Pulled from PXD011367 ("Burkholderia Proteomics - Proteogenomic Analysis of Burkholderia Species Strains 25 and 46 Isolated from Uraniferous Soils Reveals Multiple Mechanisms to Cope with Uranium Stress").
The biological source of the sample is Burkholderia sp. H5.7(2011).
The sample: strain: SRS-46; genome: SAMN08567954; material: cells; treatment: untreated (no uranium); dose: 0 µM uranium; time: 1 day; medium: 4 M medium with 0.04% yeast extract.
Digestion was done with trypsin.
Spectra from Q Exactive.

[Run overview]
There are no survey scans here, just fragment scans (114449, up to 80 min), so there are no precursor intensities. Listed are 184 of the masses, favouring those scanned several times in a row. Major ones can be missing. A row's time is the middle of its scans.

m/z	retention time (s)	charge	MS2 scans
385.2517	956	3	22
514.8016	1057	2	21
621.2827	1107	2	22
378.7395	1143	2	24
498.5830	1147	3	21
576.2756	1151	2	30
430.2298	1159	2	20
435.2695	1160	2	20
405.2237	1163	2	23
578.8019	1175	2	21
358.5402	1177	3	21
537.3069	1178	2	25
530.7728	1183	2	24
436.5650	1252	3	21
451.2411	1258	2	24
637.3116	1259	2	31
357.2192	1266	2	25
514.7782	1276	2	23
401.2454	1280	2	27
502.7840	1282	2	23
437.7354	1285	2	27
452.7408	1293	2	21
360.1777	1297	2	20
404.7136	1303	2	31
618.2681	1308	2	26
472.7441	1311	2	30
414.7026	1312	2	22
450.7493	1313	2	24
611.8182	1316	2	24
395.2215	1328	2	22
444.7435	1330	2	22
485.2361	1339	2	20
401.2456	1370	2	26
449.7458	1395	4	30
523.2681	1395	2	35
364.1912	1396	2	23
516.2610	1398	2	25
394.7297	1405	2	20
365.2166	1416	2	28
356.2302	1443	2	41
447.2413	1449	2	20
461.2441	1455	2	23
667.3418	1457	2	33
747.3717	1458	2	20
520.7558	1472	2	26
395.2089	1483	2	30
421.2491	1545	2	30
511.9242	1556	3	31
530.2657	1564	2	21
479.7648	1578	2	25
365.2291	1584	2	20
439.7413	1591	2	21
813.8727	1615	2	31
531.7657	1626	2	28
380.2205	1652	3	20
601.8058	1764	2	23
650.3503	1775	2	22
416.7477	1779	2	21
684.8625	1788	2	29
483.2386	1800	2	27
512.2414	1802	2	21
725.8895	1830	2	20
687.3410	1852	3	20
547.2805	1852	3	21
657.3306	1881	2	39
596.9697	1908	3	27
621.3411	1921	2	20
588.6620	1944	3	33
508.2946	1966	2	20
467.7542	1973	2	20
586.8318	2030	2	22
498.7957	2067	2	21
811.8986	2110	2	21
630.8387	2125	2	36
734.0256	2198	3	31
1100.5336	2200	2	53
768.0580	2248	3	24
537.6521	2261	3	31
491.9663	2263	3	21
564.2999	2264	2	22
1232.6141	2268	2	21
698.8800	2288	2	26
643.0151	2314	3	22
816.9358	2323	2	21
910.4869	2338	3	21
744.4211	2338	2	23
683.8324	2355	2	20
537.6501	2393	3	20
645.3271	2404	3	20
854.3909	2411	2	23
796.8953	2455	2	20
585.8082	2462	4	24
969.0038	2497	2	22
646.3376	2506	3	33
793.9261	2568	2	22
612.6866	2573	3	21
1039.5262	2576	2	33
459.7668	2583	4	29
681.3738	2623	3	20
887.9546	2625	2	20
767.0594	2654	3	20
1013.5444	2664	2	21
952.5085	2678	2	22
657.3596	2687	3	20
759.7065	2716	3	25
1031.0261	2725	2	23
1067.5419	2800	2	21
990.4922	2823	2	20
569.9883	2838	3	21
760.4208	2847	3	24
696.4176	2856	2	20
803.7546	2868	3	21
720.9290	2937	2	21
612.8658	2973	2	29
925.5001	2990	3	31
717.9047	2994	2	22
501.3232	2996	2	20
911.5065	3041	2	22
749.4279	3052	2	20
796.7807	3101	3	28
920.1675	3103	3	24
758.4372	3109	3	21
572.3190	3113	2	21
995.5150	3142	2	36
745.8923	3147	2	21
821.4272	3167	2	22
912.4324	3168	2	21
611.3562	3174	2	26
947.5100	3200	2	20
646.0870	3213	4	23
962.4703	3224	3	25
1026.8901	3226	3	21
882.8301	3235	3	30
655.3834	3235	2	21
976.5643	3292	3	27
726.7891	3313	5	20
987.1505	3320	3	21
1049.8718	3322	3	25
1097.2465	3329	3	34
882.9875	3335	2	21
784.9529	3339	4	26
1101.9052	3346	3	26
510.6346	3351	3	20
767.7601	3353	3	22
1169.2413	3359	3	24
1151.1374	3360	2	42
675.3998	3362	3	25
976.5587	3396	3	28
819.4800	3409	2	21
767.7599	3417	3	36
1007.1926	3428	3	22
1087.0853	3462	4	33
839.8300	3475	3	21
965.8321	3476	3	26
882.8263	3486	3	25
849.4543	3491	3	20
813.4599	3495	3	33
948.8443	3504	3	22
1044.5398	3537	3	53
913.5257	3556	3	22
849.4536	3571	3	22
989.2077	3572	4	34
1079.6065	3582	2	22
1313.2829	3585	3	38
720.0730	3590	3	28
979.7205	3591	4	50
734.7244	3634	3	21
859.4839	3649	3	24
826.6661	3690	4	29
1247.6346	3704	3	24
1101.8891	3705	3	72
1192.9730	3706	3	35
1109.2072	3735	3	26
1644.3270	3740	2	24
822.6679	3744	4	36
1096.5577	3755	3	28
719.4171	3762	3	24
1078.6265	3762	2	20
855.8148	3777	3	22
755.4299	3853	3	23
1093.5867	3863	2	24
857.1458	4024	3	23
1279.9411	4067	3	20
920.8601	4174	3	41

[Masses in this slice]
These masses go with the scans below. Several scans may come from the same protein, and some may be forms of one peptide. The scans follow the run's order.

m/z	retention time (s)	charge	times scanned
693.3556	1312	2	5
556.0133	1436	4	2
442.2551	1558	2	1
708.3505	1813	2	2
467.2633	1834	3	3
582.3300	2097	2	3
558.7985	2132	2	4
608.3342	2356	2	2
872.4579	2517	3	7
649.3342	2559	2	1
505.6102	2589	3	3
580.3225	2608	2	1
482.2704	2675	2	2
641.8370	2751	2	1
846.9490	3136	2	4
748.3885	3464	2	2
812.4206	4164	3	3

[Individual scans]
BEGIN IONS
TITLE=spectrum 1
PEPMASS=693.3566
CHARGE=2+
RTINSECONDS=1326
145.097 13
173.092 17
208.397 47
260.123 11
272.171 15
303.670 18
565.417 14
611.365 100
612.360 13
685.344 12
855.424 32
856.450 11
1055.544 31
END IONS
Proposed peptides:
1) TASASLEDPNKPR	near certain
Fragment annotation: 145.097 a2 | 173.092 b2 | 260.123 b3 | 272.171 y2 | 611.365 y5 | 855.424 y7 | 1055.544 y9

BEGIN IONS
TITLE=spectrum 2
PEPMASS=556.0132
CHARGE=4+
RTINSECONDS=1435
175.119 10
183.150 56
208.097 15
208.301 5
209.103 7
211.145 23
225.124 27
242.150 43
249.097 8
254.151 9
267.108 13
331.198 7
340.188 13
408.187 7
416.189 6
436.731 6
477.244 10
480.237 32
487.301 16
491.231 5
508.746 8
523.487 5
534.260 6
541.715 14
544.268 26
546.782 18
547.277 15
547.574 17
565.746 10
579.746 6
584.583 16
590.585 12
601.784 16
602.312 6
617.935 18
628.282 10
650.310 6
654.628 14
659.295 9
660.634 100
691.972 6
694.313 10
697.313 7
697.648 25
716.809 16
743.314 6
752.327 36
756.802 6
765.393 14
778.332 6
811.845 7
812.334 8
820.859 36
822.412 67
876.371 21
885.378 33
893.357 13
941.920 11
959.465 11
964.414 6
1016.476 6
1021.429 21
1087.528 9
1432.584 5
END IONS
Proposed peptides:
1) IQPIEHADDDAGHGYDRPSK	near certain
Fragment annotation: 183.150 internal PI-CO | 209.103 internal HA | 211.145 internal PI | 225.124 b2-NH3 | 242.150 b2 | 249.097 internal EH-H2O | 267.108 internal EH | 331.198 y3 | 340.188 internal PIE | 477.244 internal PIEH | 480.237 y8²⁺ | 487.301 y4 | 508.746 y9²⁺ | 544.268 y10²⁺ | 547.574 y15³⁺ | 590.585 y16³⁺ | 601.784 y11²⁺ | 628.282 y17³⁺ | 659.295 y12²⁺ | 660.634 y18³⁺ | 716.809 y13²⁺ | 752.327 y14²⁺ | 765.393 y6 | 811.845 y15-H2O²⁺ | 820.859 y15²⁺ | 822.412 y7 | 876.371 y16-H2O²⁺ | 885.378 y16²⁺ | 941.920 y17²⁺ | 959.465 y8 | 1087.528 y10

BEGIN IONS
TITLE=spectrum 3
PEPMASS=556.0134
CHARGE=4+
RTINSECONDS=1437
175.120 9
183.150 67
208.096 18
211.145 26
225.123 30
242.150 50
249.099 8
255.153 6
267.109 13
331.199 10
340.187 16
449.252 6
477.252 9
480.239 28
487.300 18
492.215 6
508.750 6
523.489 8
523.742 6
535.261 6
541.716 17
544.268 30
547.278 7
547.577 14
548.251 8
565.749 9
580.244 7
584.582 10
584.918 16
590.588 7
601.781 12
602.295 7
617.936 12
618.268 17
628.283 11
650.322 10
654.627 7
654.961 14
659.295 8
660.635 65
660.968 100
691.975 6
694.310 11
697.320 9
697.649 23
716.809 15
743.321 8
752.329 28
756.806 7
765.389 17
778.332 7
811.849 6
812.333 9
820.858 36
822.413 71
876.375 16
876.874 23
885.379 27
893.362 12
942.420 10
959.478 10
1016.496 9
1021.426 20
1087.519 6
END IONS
The same precursor as scan 2 and at about the same time. The peaks in common include scan 2's y13²⁺, y14²⁺, y15²⁺, y15³⁺, y16²⁺, y16³⁺, y17³⁺ and y18³⁺.
Proposed peptides:
1) IQPIEHADDDAGHGYDRPSK	near certain
Fragment annotation: 183.150 internal PI-CO | 211.145 internal PI | 225.123 b2-NH3 | 242.150 b2 | 249.099 internal EH-H2O | 267.109 internal EH | 331.199 y3 | 340.187 internal PIE | 480.239 y8²⁺ | 487.300 y4 | 508.750 y9²⁺ | 535.261 y10-H2O²⁺ | 544.268 y10²⁺ | 547.577 y15³⁺ | 590.588 y16³⁺ | 601.781 y11²⁺ | 628.283 y17³⁺ | 659.295 y12²⁺ | 660.635 y18³⁺ | 660.968 y18³⁺ 13C | 716.809 y13²⁺ | 743.321 y14-H2O²⁺ | 752.329 y14²⁺ | 765.389 y6 | 811.849 y15-H2O²⁺ | 820.858 y15²⁺ | 822.413 y7 | 876.375 y16-H2O²⁺ | 876.874 y16-NH3²⁺ | 885.379 y16²⁺ | 959.478 y8 | 1016.496 y9

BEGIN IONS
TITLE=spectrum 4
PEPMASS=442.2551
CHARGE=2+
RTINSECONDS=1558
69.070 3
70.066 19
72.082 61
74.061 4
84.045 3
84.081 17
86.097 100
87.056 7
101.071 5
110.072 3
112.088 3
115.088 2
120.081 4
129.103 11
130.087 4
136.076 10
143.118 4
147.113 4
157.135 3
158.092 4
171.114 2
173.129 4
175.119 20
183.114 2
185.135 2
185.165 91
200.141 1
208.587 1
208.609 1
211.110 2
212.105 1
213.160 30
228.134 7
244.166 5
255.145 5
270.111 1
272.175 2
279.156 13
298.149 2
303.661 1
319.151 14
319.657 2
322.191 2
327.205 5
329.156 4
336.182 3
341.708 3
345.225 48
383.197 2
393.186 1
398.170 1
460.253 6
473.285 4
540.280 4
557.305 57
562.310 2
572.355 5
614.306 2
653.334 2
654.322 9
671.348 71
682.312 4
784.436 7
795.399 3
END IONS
Proposed peptides:
1) VINPDGIR	near certain
Fragment annotation: 70.066 imm P | 72.082 imm V | 86.097 imm L/I | 87.056 imm N | 112.088 imm R-NH3 | 143.118 internal GI-CO | 158.092 y1-NH3 | 171.114 internal GI | 175.119 y1 | 185.165 a2 | 200.141 internal IN-CO | 212.105 internal NP | 213.160 b2 | 228.134 internal IN | 270.111 internal PDG | 279.156 y5²⁺ | 327.205 b3 | 345.225 y3 | 460.253 y4 | 540.280 y5-NH3 | 557.305 y5 | 653.334 y6-H2O | 654.322 y6-NH3 | 671.348 y6 | 784.436 y7

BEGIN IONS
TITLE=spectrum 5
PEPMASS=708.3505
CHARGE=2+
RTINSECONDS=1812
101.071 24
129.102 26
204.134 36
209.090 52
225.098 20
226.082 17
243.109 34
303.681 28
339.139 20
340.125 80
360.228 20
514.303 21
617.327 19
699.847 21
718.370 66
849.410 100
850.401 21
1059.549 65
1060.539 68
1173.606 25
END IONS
Proposed peptides:
1) QNNPIMTGEAGVGK	near certain
Fragment annotation: 101.071 a1 | 129.102 y1-H2O | 204.134 y2 | 225.098 b2-H2O | 226.082 b2-NH3 | 243.109 b2 | 339.139 b3-H2O | 340.125 b3-NH3 | 360.228 y4 | 617.327 y7 | 699.847 parent-NH3²⁺ | 718.370 y8 | 849.410 y9 | 1059.549 y11 | 1173.606 y12

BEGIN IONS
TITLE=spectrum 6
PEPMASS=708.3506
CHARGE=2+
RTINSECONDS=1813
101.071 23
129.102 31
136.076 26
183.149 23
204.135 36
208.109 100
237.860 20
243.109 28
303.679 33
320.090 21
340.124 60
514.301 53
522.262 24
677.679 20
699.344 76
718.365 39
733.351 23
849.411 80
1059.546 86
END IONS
Same precursor as scan 5 and at about the same time. Recurring here: scan 5's b2, y2, y8, y9 and y11.
Proposed peptides:
1) QNNPIMTGEAGVGK	very likely
Fragment annotation: 101.071 a1 | 129.102 y1-H2O | 204.135 y2 | 243.109 b2 | 340.124 b3-NH3 | 699.344 parent-H2O²⁺ | 718.365 y8 | 849.411 y9 | 1059.546 y11

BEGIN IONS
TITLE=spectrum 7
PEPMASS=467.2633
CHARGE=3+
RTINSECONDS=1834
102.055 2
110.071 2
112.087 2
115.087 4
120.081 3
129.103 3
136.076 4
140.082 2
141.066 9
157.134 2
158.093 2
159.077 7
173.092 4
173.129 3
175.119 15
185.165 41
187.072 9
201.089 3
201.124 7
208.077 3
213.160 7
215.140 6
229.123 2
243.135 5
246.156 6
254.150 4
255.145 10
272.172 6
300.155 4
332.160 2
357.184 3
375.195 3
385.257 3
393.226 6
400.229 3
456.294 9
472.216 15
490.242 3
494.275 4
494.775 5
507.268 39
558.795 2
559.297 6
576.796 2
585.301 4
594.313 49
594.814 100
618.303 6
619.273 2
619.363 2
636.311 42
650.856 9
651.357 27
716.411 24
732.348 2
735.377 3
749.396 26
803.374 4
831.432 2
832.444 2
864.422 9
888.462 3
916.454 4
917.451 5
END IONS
Proposed peptides:
1) VIAERDPYALPR	near certain
Fragment annotation: 102.055 imm E | 112.087 imm R-NH3 | 136.076 imm Y | 158.093 y1-NH3 | 175.119 y1 | 185.165 a2 | 213.160 b2 | 255.145 y2-NH3 | 272.172 y2 | 332.160 internal PYA | 385.257 y3 | 456.294 y4 | 472.216 internal AERD | 494.275 y8²⁺ | 558.795 y9²⁺ | 594.313 y10²⁺ | 619.363 y5 | 650.856 y11²⁺ | 716.411 y6 | 831.432 y7

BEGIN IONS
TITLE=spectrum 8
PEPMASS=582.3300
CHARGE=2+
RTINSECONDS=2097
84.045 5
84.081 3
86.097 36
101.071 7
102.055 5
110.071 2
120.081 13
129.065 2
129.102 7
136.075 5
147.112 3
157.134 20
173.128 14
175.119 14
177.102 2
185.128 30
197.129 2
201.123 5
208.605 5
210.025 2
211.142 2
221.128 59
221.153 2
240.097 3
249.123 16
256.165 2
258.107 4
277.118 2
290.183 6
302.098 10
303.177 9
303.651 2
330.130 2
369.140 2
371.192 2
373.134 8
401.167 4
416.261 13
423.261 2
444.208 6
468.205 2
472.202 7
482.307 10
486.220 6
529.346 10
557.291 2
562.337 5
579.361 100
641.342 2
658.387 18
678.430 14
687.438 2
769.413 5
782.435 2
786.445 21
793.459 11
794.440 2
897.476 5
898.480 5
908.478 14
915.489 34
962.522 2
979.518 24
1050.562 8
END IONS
Proposed peptides:
1) IAADDVPPPLR	near certain
Fragment annotation: 86.097 imm L/I | 157.134 a2 | 175.119 y1 | 185.128 b2 | 197.129 internal VP | 211.142 internal PL | 256.165 b3 | 258.107 internal AAD | 290.183 y5²⁺ | 302.098 internal ADD | 330.130 internal DDV | 371.192 b4 | 373.134 internal AADD | 401.167 internal ADDV | 468.205 b5-H2O | 482.307 y4 | 486.220 b5 | 562.337 y5-NH3 | 579.361 y5 | 678.430 y6 | 793.459 y7 | 908.478 y8 | 979.518 y9 | 1050.562 y10

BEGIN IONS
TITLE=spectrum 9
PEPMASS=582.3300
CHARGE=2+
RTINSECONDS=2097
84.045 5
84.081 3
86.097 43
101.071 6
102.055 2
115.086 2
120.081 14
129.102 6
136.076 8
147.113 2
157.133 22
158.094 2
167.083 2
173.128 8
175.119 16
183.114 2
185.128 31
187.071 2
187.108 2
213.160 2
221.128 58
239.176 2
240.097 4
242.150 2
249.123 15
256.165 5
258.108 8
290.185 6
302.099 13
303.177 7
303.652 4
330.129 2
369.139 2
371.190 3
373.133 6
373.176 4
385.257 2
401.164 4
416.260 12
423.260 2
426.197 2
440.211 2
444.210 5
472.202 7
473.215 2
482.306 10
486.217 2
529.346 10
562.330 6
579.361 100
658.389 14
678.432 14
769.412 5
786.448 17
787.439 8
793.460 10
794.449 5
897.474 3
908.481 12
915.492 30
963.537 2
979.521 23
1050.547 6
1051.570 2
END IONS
Same precursor as scan 8 and at about the same time. Shared peaks include scan 8's y4, y5, y5²⁺, y6, y7, y8, y9 and y10.
Proposed peptides:
1) IAADDVPPPLR	near certain
Fragment annotation: 86.097 imm L/I | 157.133 a2 | 158.094 y1-NH3 | 175.119 y1 | 185.128 b2 | 187.071 internal AD | 256.165 b3 | 258.108 internal AAD | 290.185 y5²⁺ | 302.099 internal ADD | 330.129 internal DDV | 371.190 b4 | 373.133 internal AADD | 385.257 y3 | 401.164 internal ADDV | 482.306 y4 | 486.217 b5 | 562.330 y5-NH3 | 579.361 y5 | 678.432 y6 | 793.460 y7 | 908.481 y8 | 979.521 y9 | 1050.547 y10

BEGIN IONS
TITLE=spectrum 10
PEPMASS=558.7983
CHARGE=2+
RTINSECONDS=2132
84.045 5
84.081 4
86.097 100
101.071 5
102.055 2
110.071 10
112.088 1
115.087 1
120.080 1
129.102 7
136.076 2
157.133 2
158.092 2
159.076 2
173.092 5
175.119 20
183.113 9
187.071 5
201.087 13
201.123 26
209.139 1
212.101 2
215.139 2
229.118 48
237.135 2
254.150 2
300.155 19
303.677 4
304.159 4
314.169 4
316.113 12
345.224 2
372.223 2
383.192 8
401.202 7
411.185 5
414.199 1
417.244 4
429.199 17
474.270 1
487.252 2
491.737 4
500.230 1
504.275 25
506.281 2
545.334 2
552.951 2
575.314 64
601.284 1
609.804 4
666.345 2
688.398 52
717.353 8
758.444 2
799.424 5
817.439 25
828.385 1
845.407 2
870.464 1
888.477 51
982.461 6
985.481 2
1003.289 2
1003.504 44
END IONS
Proposed peptides:
1) IDAEIASLER	near certain
Fragment annotation: 84.045 imm E-H2O | 86.097 imm L/I | 102.055 imm E | 112.088 imm R-NH3 | 158.092 y1-NH3 | 159.076 internal AS | 173.092 internal AE-CO | 175.119 y1 | 187.071 internal DA | 201.087 internal AE | 201.123 a2 | 229.118 b2 | 300.155 b3 | 304.159 y2 | 314.169 internal AEI | 316.113 internal DAE | 401.202 a4 | 411.185 b4-H2O | 417.244 y3 | 429.199 b4 | 487.252 y4-NH3 | 504.275 y4 | 575.314 y5 | 688.398 y6 | 799.424 y7-H2O | 817.439 y7 | 870.464 y8-H2O | 888.477 y8 | 1003.504 y9

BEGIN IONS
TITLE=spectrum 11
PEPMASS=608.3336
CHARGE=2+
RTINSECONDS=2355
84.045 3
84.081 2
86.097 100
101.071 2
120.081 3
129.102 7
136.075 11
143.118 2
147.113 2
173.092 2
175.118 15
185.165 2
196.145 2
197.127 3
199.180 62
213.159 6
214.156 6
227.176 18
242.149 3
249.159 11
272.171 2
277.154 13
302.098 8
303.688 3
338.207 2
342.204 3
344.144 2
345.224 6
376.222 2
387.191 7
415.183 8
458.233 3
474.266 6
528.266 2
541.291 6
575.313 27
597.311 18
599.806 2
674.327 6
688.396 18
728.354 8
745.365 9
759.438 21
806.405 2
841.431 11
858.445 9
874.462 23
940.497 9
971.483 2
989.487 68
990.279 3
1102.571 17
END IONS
Proposed peptides:
1) ILDDAITEAVR	near certain
Fragment annotation: 84.045 imm E-H2O | 86.097 imm L/I | 175.118 y1 | 199.180 a2 | 227.176 b2 | 302.098 internal DDA | 342.204 b3 | 344.144 internal LDD | 345.224 y3 | 415.183 internal LDDA | 474.266 y4 | 528.266 b5 | 575.313 y5 | 688.396 y6 | 759.438 y7 | 874.462 y8 | 971.483 y9-H2O | 989.487 y9 | 1102.571 y10
Probably co-isolated: YLVLMPNNPR (2+), giving 272.171 y2 | 277.154 b2 | 376.222 b3 | 597.311 y5 | 728.354 y6 | 841.431 y7 | 940.497 y8

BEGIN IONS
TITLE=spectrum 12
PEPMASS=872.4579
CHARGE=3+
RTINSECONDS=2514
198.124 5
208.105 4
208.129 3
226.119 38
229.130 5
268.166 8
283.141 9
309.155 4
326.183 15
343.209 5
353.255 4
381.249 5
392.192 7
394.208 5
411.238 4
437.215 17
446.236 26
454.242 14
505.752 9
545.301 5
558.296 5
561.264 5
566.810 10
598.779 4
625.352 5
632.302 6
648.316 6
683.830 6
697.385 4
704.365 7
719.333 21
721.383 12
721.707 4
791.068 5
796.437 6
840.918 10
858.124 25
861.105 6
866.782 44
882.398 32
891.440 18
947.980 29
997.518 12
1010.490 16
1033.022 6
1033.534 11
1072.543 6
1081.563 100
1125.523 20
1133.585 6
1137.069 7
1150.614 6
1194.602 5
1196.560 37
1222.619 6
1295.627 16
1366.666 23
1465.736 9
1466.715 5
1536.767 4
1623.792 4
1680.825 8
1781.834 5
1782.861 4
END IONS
Proposed peptides: unidentified

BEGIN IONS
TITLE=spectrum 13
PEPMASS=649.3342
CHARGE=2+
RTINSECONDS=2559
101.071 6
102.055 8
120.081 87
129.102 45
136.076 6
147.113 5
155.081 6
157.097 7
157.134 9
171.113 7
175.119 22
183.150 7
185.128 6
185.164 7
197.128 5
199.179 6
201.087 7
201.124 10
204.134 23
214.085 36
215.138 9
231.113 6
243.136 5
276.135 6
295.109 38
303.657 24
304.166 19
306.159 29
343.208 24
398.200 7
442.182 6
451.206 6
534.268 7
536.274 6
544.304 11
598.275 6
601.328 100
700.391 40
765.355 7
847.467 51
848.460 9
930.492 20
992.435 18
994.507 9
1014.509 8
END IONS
Proposed peptides:
1) GVFM[Oxidation]FVGPSGVGK	near certain
Fragment annotation: 120.081 imm F | 129.102 a2 | 147.113 y1 | 155.081 internal GP | 157.097 b2 | 204.134 y2 | 295.109 internal FM[Oxidation] | 304.166 b3 | 398.200 internal PSGVG | 442.182 internal FM[Oxidation]F | 451.206 b4 | 534.268 b5-CH4SO | 544.304 y6 | 598.275 b5 | 601.328 y7 | 700.391 y8 | 847.467 y9 | 994.507 y10

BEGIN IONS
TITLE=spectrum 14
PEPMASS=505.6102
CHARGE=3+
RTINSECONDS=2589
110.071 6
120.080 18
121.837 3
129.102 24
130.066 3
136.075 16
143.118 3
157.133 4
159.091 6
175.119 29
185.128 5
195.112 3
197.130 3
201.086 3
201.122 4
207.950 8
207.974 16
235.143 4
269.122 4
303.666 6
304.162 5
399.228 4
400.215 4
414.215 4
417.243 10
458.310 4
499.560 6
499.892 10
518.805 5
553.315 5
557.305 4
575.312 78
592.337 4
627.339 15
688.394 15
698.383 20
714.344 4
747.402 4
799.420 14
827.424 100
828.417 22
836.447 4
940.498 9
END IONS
Relative to scan 10, the neutral mass is about 398.23 Da heavier. The peaks in common include that scan's y1, y2, y3, y5 and y6. Shifted by that mass: scan 10's b2 to 627.339 (b5 here), b3 to 698.383 (b6 here), b4 to 827.424 (b7 here).
Proposed peptides:
1) IERIDAEIASLER	near certain
Fragment annotation: 157.133 internal IA-CO | 175.119 y1 | 185.128 internal IA | 201.086 internal AE | 201.122 internal SL | 304.162 y2 | 399.228 b3 | 400.215 y3-NH3 | 414.215 b7²⁺ | 417.243 y3 | 557.305 y5-H2O | 575.312 y5 | 627.339 b5 | 688.394 y6 | 698.383 b6 | 799.420 y7-H2O | 827.424 b7 | 940.498 b8

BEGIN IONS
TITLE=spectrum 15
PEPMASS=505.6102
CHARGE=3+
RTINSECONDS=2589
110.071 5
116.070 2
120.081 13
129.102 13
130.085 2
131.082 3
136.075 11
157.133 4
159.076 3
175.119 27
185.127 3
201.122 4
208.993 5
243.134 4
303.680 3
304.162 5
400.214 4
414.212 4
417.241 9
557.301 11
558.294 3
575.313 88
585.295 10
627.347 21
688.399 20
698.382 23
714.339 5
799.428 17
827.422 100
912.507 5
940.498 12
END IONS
The same precursor as scan 14 and at about the same time. The peaks in common include that scan's b7, b7²⁺, b8, y1, y2, y3, y5 and y6.
Proposed peptides:
1) IERIDAEIASLER	near certain
Fragment annotation: 131.082 internal AS-CO | 157.133 internal IA-CO | 159.076 internal AS | 175.119 y1 | 185.127 internal IA | 201.122 internal SL | 243.134 b2 | 304.162 y2 | 400.214 y3-NH3 | 414.212 b7²⁺ | 417.241 y3 | 557.301 y5-H2O | 558.294 y5-NH3 | 575.313 y5 | 627.347 b5 | 688.399 y6 | 698.382 b6 | 799.428 y7-H2O | 827.422 b7 | 912.507 a8 | 940.498 b8

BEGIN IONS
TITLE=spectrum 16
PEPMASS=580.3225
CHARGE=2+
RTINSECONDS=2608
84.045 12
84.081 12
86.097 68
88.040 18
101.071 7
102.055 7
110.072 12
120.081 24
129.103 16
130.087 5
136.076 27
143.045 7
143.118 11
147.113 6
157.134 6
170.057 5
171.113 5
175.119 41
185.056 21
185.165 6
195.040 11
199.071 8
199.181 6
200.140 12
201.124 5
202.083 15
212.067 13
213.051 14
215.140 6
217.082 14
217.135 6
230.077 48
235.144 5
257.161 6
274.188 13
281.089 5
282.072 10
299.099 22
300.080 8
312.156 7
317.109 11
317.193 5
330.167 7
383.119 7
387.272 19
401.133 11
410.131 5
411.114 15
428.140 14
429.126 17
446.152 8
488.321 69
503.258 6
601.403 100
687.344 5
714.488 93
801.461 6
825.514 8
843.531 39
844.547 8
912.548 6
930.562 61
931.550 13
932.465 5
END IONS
Proposed peptides:
1) DNSELLTLVR	near certain
Fragment annotation: 84.045 imm E-H2O | 86.097 imm L/I | 88.040 a1 | 102.055 imm E | 175.119 y1 | 199.071 internal SE-H2O | 202.083 a2 | 212.067 b2-H2O | 213.051 b2-NH3 | 215.140 internal LT | 217.082 internal SE | 230.077 b2 | 257.161 y2-NH3 | 274.188 y2 | 299.099 b3-H2O | 300.080 b3-NH3 | 312.156 internal SEL-H2O | 317.109 b3 | 330.167 internal SEL | 387.272 y3 | 428.140 b4-H2O | 429.126 b4-NH3 | 446.152 b4 | 488.321 y4 | 601.403 y5 | 714.488 y6 | 825.514 y7-H2O | 843.531 y7 | 912.548 y8-H2O | 930.562 y8

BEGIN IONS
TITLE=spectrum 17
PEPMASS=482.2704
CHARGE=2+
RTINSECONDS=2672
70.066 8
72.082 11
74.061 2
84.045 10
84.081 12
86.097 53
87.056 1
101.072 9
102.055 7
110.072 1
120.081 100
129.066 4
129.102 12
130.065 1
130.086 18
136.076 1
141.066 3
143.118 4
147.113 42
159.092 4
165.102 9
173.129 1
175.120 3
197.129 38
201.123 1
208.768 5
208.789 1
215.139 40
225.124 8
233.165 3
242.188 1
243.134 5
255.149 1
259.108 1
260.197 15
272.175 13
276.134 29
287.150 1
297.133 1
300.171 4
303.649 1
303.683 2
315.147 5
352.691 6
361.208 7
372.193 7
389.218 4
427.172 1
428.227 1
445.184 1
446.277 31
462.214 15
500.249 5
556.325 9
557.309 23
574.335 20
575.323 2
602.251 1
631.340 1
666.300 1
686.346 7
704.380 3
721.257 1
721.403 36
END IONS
Proposed peptides:
1) ELFQWIK	near certain
Fragment annotation: 84.045 imm E-H2O | 84.081 imm K-NH3 | 86.097 imm L/I | 101.072 imm Q | 102.055 a1 | 120.081 imm F | 129.102 y1-H2O | 130.086 y1-NH3 | 147.113 y1 | 159.092 imm W | 215.139 a2 | 225.124 b2-H2O | 242.188 y2-H2O | 243.134 b2 | 260.197 y2 | 272.175 internal WI-CO | 276.134 internal FQ | 287.150 internal QW-CO | 300.171 internal WI | 315.147 internal QW | 352.691 y5-NH3²⁺ | 361.208 y5²⁺ | 372.193 b3-H2O | 389.218 internal LFQ | 428.227 internal QWI | 446.277 y3 | 462.214 internal FQW | 500.249 b4-H2O | 556.325 y4-H2O | 557.309 y4-NH3 | 574.335 y4 | 704.380 y5-NH3 | 721.403 y5

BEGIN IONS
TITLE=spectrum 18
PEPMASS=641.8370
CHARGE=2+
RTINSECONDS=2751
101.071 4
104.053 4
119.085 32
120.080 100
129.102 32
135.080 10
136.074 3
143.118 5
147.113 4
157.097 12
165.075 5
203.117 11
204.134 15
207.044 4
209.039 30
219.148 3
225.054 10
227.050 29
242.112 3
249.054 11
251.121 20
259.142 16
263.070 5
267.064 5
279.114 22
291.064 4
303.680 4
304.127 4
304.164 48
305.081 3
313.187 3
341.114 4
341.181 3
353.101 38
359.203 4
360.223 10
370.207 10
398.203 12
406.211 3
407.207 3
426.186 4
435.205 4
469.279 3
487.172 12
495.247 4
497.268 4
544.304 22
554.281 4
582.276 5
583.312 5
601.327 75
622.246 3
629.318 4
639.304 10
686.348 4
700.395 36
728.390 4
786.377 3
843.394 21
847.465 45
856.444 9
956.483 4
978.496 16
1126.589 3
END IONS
Proposed peptides:
1) GVFMFVGPSGVGK via the M+1 peak	near certain
Fragment annotation: 104.053 imm M | 120.080 imm F | 129.102 a2 | 147.113 y1 | 157.097 b2 | 204.134 y2 | 242.112 internal GPS | 251.121 internal FM-CO | 279.114 internal FM | 304.164 b3 | 341.181 internal VGPS | 360.223 y4 | 398.203 internal PSGVG | 407.207 a4 | 426.186 internal FMF | 435.205 b4 | 544.304 y6 | 554.281 y11-H2O²⁺ | 582.276 b5 | 583.312 y7-H2O | 601.327 y7 | 700.395 y8 | 847.465 y9 | 978.496 y10

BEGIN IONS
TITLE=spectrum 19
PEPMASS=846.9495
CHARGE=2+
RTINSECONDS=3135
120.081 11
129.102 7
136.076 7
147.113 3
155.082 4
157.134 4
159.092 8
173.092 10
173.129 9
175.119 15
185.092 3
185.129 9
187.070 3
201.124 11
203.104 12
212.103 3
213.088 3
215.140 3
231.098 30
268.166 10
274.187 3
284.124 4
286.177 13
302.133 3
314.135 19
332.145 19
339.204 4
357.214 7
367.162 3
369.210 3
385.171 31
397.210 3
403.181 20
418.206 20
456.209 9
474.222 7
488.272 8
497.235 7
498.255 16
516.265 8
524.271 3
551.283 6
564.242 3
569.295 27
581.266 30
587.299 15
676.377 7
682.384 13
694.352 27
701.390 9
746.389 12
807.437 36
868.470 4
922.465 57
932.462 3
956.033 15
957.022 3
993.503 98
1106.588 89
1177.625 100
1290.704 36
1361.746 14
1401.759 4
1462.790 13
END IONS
Proposed peptides:
1) TETALALADILYGGER	near certain
Fragment annotation: 136.076 imm Y | 155.082 internal TA-H2O | 157.134 internal AL-CO | 173.092 internal TA | 175.119 y1 | 185.129 internal AL | 187.070 internal AD | 203.104 a2 | 213.088 b2-H2O | 231.098 b2 | 268.166 internal TAL-H2O | 284.124 internal ETA-H2O | 286.177 internal TAL | 302.133 internal ETA | 314.135 b3-H2O | 332.145 b3 | 357.214 internal TALA | 385.171 b4-H2O | 403.181 b4 | 418.206 y4 | 488.272 a5 | 498.255 b5-H2O | 516.265 b5 | 564.242 y5-NH3 | 569.295 b6-H2O | 581.266 y5 | 587.299 b6 | 682.384 b7-H2O | 694.352 y6 | 807.437 y7 | 922.465 y8 | 993.503 y9 | 1106.588 y10 | 1177.625 y11 | 1290.704 y12 | 1361.746 y13 | 1462.790 y14

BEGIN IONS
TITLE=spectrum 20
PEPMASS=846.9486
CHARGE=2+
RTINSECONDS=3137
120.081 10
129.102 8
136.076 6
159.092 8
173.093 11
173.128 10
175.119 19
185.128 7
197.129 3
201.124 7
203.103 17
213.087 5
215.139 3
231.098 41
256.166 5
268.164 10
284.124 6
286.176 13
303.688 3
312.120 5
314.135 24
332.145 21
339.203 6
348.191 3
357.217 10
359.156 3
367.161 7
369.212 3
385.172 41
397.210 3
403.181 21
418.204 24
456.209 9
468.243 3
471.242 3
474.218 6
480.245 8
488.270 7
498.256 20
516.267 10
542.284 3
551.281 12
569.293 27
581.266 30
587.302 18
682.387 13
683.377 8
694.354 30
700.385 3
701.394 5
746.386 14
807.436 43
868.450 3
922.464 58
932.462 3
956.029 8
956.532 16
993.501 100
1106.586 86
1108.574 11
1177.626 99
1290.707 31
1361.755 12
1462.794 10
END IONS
Same precursor as scan 19 and at about the same time. Recurring here: scan 19's y7, y8, y9, y10, y11, y12, y13 and y14.
Proposed peptides:
1) TETALALADILYGGER	near certain
Fragment annotation: 136.076 imm Y | 173.093 internal TA | 175.119 y1 | 185.128 internal AL | 203.103 a2 | 213.087 b2-H2O | 231.098 b2 | 256.166 internal ALA | 268.164 internal TAL-H2O | 286.176 internal TAL | 314.135 b3-H2O | 332.145 b3 | 385.172 b4-H2O | 403.181 b4 | 418.204 y4 | 488.270 a5 | 498.256 b5-H2O | 516.267 b5 | 569.293 b6-H2O | 581.266 y5 | 587.302 b6 | 694.354 y6 | 700.385 b7 | 807.436 y7 | 868.450 b9-H2O | 922.464 y8 | 993.501 y9 | 1106.586 y10 | 1177.626 y11 | 1290.707 y12 | 1361.755 y13 | 1462.794 y14

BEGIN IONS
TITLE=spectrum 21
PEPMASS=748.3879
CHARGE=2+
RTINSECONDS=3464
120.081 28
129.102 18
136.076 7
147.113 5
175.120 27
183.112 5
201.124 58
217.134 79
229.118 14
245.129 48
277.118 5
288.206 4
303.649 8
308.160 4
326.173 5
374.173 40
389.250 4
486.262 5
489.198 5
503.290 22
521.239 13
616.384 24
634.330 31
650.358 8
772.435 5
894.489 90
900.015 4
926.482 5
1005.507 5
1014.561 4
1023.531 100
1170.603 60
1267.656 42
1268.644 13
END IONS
Proposed peptides:
1) DLPFEFMLNTLR	near certain
Fragment annotation: 120.081 imm F | 175.120 y1 | 201.124 a2 | 217.134 internal PF-CO | 229.118 b2 | 245.129 internal PF | 277.118 internal FE | 288.206 y2 | 308.160 b3-H2O | 326.173 b3 | 374.173 internal PFE | 389.250 y3 | 486.262 y4-NH3 | 503.290 y4 | 521.239 internal PFEF | 616.384 y5 | 634.330 y10²⁺ | 894.489 y7 | 1005.507 y8-H2O | 1023.531 y8 | 1170.603 y9 | 1267.656 y10

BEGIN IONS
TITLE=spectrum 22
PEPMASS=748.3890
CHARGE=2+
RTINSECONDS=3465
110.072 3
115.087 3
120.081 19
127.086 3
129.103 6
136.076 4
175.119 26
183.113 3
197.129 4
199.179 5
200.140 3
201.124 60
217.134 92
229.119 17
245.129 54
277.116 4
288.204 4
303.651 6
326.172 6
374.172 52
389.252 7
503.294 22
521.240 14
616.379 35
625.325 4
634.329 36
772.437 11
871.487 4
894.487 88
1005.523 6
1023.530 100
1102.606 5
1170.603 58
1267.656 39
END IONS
Same precursor as scan 21 and at about the same time. The peaks in common include scan 21's y3, y4, y5, y7, y8, y9, y10 and y10²⁺.
Proposed peptides:
1) DLPFEFMLNTLR	near certain
Fragment annotation: 120.081 imm F | 175.119 y1 | 201.124 a2 | 217.134 internal PF-CO | 229.119 b2 | 245.129 internal PF | 288.204 y2 | 326.172 b3 | 374.172 internal PFE | 389.252 y3 | 503.294 y4 | 521.240 internal PFEF | 616.379 y5 | 625.325 y10-H2O²⁺ | 634.329 y10²⁺ | 894.487 y7 | 1005.523 y8-H2O | 1023.530 y8 | 1170.603 y9 | 1267.656 y10

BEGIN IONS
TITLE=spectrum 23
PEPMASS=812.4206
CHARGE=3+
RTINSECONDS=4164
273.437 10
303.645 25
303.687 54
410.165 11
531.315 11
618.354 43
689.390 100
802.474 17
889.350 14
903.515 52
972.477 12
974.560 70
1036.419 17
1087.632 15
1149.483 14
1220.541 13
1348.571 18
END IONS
Proposed peptides:
1) FHEGMATDFLAQIATLASAALTR	near certain
Fragment annotation: 531.315 y5 | 618.354 y6 | 689.390 y7 | 802.474 y8 | 889.350 b8 | 903.515 y9 | 974.560 y10 | 1036.419 b9 | 1087.632 y11 | 1149.483 b10 | 1220.541 b11 | 1348.571 b12

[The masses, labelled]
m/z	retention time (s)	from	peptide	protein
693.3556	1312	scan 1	TASASLEDPNKPR	ClpV1 family T6SS ATPase (A0A117XAV3)
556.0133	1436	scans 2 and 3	IQPIEHADDDAGHGYDRPSK	darP
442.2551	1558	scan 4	VINPDGIR	Peptidase M19 (A0A0J6A8E8)
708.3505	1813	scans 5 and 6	QNNPIMTGEAGVGK	ClpV1 family T6SS ATPase (A0A117XAV3)
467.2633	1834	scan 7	VIAERDPYALPR	DUF484 family protein (A0AB74DEY8)
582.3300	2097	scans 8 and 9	IAADDVPPPLR	ClpV1 family T6SS ATPase (A0A117XAV3)
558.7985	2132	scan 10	IDAEIASLER	ClpV1 family T6SS ATPase (A0A117XAV3)
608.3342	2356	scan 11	ILDDAITEAVR	ClpV1 family T6SS ATPase (A0A117XAV3)
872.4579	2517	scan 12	unlabelled	-
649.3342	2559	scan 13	GVFM[Oxidation]FVGPSGVGK	ClpV1 family T6SS ATPase (A0A117XAV3)
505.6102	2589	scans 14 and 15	IERIDAEIASLER	ClpV1 family T6SS ATPase (A0A117XAV3)
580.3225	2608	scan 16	DNSELLTLVR	Peptidase M19 (A0A0J6A8E8)
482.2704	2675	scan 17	ELFQWIK	darP
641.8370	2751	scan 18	GVFMFVGPSGVGK via the M+1 peak	ClpV1 family T6SS ATPase (A0A117XAV3)
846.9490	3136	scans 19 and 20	TETALALADILYGGER	ClpV1 family T6SS ATPase (A0A117XAV3)
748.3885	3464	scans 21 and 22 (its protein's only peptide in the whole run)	DLPFEFMLNTLR	Heme chaperone HemW (A0A2S8IN46) (rests on one peptide)
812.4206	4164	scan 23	FHEGMATDFLAQIATLASAALTR	DUF484 family protein (A0AB74DEY8)

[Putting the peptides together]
- Scans 1, 5, 6, 8, 9, 10, 11, 13, 14, 15, 18, 19 and 20: 8 peptides of ClpV1 family T6SS ATPase (WI38_28080, A0A117XAV3, Burkholderia ubonensis). These scans cover residues 231-244, 255-265, 397-407, 451-463 and 611-652 of its 892 residues.
- Scans 2, 3 and 17: 2 peptides of Dual-action ribosomal maturation protein DarP (darP, A0AB74DG37, Burkholderia ubonensis). These scans cover residues 10-29 and 173-179 of its 203 residues.
- Scans 4 and 16: 2 peptides of Peptidase M19 (VL15_04280, A0A0J6A8E8, Burkholderia cepacia). These scans cover residues 61-70 and 276-283 of its 323 residues.
- Scans 7 and 23: 2 peptides of DUF484 family protein (DF015_04040, A0AB74DEY8, Burkholderia ubonensis). These scans cover residues 83-94 and 216-238 of its 242 residues.